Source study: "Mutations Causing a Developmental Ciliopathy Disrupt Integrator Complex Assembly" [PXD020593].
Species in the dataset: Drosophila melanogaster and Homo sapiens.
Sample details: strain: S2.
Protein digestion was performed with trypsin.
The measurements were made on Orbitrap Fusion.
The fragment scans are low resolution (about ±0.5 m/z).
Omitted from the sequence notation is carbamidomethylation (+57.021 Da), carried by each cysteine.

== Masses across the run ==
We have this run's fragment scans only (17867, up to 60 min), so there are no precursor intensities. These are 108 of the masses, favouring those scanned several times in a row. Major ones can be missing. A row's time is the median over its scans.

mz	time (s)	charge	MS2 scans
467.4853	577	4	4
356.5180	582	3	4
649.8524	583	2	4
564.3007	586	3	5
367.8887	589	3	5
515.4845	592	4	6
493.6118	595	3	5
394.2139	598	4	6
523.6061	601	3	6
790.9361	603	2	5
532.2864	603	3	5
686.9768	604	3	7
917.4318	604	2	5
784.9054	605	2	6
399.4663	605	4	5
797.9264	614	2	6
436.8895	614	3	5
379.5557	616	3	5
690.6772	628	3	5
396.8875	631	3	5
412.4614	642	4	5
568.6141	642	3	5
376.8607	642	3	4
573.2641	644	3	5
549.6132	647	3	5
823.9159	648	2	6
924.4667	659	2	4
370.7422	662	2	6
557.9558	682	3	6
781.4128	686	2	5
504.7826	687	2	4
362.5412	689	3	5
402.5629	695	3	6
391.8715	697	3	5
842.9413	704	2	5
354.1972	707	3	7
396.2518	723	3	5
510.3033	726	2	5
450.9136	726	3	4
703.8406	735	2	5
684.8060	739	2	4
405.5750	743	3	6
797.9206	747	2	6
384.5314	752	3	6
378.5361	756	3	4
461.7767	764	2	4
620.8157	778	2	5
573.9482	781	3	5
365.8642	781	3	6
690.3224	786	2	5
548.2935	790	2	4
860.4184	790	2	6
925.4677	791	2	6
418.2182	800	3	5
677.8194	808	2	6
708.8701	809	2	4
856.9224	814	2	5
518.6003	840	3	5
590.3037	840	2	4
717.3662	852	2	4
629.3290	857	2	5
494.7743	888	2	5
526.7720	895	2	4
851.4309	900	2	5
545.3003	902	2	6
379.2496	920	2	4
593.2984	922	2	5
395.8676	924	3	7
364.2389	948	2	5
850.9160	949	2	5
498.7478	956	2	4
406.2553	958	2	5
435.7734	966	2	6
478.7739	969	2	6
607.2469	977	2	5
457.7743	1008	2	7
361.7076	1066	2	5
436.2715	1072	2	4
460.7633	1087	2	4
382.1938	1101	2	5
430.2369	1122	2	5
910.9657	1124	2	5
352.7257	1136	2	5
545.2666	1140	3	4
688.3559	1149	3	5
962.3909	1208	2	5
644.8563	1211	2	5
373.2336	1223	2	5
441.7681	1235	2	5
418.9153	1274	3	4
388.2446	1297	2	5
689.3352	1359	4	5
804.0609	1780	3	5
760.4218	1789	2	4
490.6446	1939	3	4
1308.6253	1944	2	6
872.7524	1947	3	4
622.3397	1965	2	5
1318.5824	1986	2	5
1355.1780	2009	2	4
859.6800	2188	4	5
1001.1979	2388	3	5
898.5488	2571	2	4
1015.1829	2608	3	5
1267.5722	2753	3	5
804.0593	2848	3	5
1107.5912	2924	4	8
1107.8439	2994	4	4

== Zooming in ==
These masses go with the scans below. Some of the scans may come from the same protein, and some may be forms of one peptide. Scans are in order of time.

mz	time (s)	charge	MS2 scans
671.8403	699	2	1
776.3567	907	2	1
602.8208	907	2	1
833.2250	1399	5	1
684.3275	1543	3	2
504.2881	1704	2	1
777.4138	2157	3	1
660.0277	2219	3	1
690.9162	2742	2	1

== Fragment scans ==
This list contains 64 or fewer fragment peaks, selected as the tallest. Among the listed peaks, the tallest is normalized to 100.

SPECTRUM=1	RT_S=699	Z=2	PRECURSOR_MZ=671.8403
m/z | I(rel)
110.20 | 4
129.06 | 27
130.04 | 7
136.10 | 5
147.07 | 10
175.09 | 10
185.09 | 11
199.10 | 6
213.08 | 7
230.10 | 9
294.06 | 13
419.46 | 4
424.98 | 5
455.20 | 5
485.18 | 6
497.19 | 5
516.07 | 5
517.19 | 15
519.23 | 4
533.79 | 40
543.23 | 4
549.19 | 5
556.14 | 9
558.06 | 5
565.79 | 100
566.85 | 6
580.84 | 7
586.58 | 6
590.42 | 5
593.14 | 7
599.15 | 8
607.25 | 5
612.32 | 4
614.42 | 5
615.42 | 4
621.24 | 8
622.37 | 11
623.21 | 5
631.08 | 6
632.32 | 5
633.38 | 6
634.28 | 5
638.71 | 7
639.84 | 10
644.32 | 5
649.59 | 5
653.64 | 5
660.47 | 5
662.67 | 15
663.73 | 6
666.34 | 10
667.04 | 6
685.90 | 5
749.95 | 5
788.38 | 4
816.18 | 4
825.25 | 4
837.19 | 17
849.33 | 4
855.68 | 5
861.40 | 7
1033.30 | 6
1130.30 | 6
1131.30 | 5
What each peak is: no ion series assigned
Match: none found

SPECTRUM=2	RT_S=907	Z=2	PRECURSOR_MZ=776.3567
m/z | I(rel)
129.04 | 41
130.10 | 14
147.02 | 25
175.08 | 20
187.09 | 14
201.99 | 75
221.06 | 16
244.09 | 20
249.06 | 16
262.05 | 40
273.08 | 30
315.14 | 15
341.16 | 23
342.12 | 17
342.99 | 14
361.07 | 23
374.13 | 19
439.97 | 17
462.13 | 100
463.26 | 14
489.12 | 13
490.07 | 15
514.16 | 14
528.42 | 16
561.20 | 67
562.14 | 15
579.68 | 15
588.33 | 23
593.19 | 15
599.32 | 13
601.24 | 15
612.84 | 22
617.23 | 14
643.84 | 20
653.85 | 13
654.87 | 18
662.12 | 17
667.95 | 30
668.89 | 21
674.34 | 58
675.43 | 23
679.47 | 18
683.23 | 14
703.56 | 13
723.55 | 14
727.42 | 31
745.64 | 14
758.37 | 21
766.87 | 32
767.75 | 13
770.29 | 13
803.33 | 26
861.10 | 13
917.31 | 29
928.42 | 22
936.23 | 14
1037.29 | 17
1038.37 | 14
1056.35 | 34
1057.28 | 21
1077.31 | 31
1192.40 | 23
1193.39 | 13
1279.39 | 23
What each peak is: y1 at 175.08, y2 at 262.05, y3 at 361.07, y4 at 462.13, y5 at 561.20, y6 at 674.34, y7 at 803.33, y8 at 917.31, y9 at 1077.31, y10 at 1192.40, y11 at 1279.39, b2 at 201.99, b3 at 273.08, b8-NH3 at 861.10, parent-H2O(2+) at 766.87, y4 M+1 at 463.26, y5 M+1 at 562.14, y6 M+1 at 675.43, y10 M+1 at 1193.39
Match: SNASDCNEIVTVSR
Probability: 99%

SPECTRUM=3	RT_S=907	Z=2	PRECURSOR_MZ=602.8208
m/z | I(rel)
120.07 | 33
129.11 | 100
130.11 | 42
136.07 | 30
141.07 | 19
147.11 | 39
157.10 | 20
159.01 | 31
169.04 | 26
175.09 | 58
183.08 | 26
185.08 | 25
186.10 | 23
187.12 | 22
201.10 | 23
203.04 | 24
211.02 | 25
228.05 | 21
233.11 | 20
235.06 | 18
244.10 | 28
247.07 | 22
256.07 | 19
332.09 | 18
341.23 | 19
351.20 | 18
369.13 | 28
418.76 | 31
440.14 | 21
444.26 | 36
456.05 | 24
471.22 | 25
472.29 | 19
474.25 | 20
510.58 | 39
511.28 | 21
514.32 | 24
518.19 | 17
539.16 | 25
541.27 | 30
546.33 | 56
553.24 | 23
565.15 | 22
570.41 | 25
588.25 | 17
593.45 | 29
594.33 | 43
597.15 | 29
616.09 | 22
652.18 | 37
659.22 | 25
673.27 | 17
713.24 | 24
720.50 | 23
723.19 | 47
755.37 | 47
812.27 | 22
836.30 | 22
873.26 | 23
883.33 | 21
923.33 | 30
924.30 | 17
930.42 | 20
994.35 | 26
What each peak is: y1 at 175.09, y5 at 565.15, y6 at 652.18, y7 at 723.19, y8 at 836.30, y8(2+) at 418.76, y9 at 923.33, y10 at 994.35, y11(2+) at 546.33, b2 at 211.02, b4 at 369.13, b6 at 553.24, y1-H2O at 157.10, y2-H2O at 256.07, a2 at 183.08, y9 M+1 at 924.30
Match: IPASLASSGM[+15.9949]VR
Probability: 99%

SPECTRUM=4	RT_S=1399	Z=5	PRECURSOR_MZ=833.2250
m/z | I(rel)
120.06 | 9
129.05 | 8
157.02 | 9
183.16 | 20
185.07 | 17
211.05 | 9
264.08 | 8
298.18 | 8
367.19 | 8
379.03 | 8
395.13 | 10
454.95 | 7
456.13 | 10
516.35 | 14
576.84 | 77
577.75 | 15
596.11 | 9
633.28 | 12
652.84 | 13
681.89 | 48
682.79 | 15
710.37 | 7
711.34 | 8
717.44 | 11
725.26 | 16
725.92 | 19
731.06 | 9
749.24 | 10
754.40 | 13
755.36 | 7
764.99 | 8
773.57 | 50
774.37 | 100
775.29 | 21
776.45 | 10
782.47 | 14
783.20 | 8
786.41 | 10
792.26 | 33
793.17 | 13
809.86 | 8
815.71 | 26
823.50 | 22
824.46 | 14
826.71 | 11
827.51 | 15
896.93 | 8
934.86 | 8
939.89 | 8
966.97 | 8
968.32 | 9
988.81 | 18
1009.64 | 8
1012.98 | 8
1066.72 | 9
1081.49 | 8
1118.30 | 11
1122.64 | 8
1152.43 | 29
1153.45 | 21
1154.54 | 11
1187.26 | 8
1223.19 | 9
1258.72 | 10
What each peak is: y8 at 774.37, y9(2+) at 456.13, y10 at 968.32, y12 at 1152.43, y12(2+) at 576.84, y13(2+) at 633.28, y14(2+) at 681.89, y15(2+) at 725.26, y17(2+) at 823.50, y32(3+) at 1081.49, b2 at 211.05, b3 at 298.18, b7 at 792.26, b13(2+) at 717.44, b22(2+) at 1223.19, b23(2+) at 1258.72, y1-H2O at 157.02, a2 at 183.16, b20(3+) or y23(3+) at 749.24, y8 M+1 at 775.29, b7 M+1 at 793.17, y12 M+1 at 1153.45
Match: LPSLQRPQDLTALEESHSQNEAAVPSPLPSGHPASGSSLR via the M+1 peak
Probability: 90%

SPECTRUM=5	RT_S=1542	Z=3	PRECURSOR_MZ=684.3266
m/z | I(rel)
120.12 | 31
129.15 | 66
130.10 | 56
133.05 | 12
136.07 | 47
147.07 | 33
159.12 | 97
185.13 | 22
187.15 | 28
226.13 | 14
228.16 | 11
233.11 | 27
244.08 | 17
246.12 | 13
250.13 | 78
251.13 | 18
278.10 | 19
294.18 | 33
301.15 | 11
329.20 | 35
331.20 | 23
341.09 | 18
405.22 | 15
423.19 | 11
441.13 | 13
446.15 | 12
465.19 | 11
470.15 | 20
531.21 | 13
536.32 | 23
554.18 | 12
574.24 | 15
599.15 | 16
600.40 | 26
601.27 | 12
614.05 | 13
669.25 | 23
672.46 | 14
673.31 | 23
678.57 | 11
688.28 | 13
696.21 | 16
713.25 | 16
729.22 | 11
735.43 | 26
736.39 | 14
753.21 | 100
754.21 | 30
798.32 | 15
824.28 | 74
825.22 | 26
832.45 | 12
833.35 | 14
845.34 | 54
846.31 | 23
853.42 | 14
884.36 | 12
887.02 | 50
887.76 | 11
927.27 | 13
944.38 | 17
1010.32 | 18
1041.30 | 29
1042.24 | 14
What each peak is: y1 at 147.07, y2 at 294.18, y3 at 423.19, y4 at 536.32, y5 at 696.21, y6 at 753.21, y7 at 824.28, y8 at 1010.32, b2 at 228.16, b3 at 329.20, b6 at 669.25, b7 at 798.32, b8 at 927.27, b9 at 1041.30, y1-H2O at 129.15, y3-H2O at 405.22, b5-H2O at 465.19, a3 at 301.15, Imm-F at 120.12, Imm-W at 159.12, y6 M+1 at 754.21, y7 M+1 at 825.22, b9 M+1 at 1042.24
Match: KVTPGWEENWAGCLEFK
Probability: 99%

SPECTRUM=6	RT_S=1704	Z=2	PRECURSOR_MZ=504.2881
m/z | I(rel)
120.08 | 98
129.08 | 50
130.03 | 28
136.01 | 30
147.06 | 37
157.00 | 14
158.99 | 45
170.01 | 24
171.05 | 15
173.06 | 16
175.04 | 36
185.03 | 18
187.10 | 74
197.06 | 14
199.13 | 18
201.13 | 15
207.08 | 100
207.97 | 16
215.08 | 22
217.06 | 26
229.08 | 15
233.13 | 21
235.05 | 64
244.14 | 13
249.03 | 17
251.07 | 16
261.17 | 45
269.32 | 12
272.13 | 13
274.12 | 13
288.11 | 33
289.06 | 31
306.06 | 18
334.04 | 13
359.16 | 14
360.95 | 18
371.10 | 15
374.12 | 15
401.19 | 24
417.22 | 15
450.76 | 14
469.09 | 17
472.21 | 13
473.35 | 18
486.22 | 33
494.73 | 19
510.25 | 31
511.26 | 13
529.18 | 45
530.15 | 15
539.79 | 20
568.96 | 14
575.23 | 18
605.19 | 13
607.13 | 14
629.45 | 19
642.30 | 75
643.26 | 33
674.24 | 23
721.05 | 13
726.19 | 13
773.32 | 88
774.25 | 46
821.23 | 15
What each peak is: y1 at 175.04, y2 at 288.11, y3 at 401.19, y4 at 529.18, y5 at 642.30, y6 at 773.32, b2 at 235.05, b5 at 607.13, y1-H2O at 157.00, b2-H2O at 217.06, a2 at 207.08, Imm-F at 120.08, y4 M+1 at 530.15, y5 M+1 at 643.26, y6 M+1 at 774.25
Match: SFMLQLLR
Probability: 99%

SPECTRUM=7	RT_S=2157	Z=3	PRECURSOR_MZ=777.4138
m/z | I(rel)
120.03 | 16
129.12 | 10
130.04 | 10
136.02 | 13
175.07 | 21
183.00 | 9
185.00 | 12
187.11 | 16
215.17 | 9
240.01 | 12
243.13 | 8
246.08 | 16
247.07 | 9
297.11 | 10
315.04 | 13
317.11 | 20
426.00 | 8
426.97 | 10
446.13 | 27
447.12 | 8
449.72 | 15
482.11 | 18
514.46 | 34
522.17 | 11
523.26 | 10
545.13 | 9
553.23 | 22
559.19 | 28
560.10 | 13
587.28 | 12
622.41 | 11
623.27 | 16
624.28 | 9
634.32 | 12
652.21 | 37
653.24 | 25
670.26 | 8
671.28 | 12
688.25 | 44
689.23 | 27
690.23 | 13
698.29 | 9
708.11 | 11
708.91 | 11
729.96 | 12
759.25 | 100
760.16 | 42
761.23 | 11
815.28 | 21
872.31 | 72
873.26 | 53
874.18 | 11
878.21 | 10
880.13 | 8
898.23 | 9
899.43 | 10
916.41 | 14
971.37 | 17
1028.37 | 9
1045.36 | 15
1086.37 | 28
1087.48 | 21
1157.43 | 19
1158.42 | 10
What each peak is: y1 at 175.07, y2 at 246.08, y3 at 317.11, y4 at 446.13, y5 at 559.19, y6 at 688.25, y7 at 759.25, y8 at 872.31, y9 at 971.37, y10 at 1086.37, y11 at 1157.43, b5 at 482.11, b6 at 553.23, b7 at 652.21, b8 at 815.28, b9 at 916.41, b10 at 1045.36, b11(2+) at 587.28, b14(2+) at 729.96, y6-H2O at 670.26, y12-H2O(2+) or b7-H2O at 634.32, b13-H2O(2+) or y6-NH3 at 671.28, Imm-Y at 136.02, y4 M+1 at 447.12, y5 M+1 at 560.10, y7 M+1 at 760.16, y10 M+1 at 1087.48, y11 M+1 at 1158.42
Match: TPIGLAVYTEQADVLAELEAAR
Probability: 98%

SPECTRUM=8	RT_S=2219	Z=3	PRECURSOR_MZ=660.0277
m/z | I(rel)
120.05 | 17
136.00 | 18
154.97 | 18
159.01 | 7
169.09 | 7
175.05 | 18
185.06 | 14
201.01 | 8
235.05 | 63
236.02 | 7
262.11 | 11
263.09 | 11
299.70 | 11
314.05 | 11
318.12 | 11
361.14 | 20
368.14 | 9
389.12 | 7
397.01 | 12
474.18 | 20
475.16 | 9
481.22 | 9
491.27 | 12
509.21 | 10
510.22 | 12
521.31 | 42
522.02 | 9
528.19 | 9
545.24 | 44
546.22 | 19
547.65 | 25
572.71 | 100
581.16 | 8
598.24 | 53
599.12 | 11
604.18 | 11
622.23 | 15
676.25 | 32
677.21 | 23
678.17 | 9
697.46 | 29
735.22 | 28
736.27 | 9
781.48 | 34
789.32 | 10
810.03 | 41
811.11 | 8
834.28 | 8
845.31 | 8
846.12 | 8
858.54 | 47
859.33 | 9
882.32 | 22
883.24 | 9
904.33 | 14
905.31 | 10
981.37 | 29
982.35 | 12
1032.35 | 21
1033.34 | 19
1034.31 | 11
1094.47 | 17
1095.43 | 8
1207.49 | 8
What each peak is: y1 at 175.05, y5 at 598.24, y5(2+) at 299.70, y6 at 735.22, y6(2+) at 368.14, y7 at 882.32, y8 at 981.37, y8(2+) at 491.27, y9 at 1094.47, y9(2+) at 547.65, y10 at 1207.49, y10(2+) at 604.18, y11(2+) at 697.46, y13(2+) at 781.48, y13(3+) at 521.31, y14(2+) at 810.03, y15(2+) at 858.54, y15(3+) at 572.71, b2 at 263.09, b11(2+) at 622.23, b15(2+) at 846.12, y5-NH3 at 581.16, a2 at 235.05, a4 at 389.12, Imm-F at 120.05, Imm-W at 159.01, y5 M+1 at 599.12, y6 M+1 at 736.27, y7 M+1 at 883.24, y8 M+1 at 982.35, y9 M+1 at 1095.43
Match: DFPGPAWLLVFHPNVLR
Probability: 99%

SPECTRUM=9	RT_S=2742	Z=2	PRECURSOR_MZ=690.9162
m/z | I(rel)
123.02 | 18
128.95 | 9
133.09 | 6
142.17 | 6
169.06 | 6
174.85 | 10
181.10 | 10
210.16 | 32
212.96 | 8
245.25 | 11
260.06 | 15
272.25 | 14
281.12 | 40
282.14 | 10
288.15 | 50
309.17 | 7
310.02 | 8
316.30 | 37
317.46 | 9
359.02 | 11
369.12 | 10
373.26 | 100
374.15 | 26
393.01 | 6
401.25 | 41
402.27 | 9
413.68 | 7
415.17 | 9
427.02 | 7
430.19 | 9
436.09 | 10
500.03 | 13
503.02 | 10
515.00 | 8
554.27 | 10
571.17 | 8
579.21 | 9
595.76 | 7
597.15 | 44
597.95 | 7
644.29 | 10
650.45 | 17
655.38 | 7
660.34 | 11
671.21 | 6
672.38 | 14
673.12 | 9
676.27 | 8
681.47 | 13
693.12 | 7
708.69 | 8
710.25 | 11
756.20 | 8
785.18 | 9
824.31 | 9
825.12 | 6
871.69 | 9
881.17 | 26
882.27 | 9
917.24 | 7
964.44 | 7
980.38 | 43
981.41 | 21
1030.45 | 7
What each peak is: no ion series assigned
Match: unknown

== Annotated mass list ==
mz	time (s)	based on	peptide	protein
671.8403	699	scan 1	no label	-
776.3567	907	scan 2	SNASDCNEIVTVSR	LD47550p (Q7JQT9)
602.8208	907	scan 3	IPASLASSGM[+15.9949]VR	Atac3
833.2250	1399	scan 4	LPSLQRPQDLTALEESHSQNEAAVPSPLPSGHPASGSSLR via the M+1 peak	Atac3
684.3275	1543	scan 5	KVTPGWEENWAGCLEFK	GstD1
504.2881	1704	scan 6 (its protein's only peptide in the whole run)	SFMLQLLR	Cdk5 (rests on one peptide)
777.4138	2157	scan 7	TPIGLAVYTEQADVLAELEAAR	Atac3
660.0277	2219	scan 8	DFPGPAWLLVFHPNVLR	LD47550p (Q7JQT9)
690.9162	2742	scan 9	no label	-

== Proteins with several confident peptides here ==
- Scans 2 and 8: 2 peptides of LD47550p (Dmel\CG1671, Q7JQT9). These scans cover residues 160-176 and 216-229 of its 787 residues.
- Scans 3, 4 and 7: 3 peptides of Ada2a-containing complex component 3, isoform D (Atac3, M9NFF9). These scans cover residues 187-208, 402-413 and 434-473 of its 583 residues.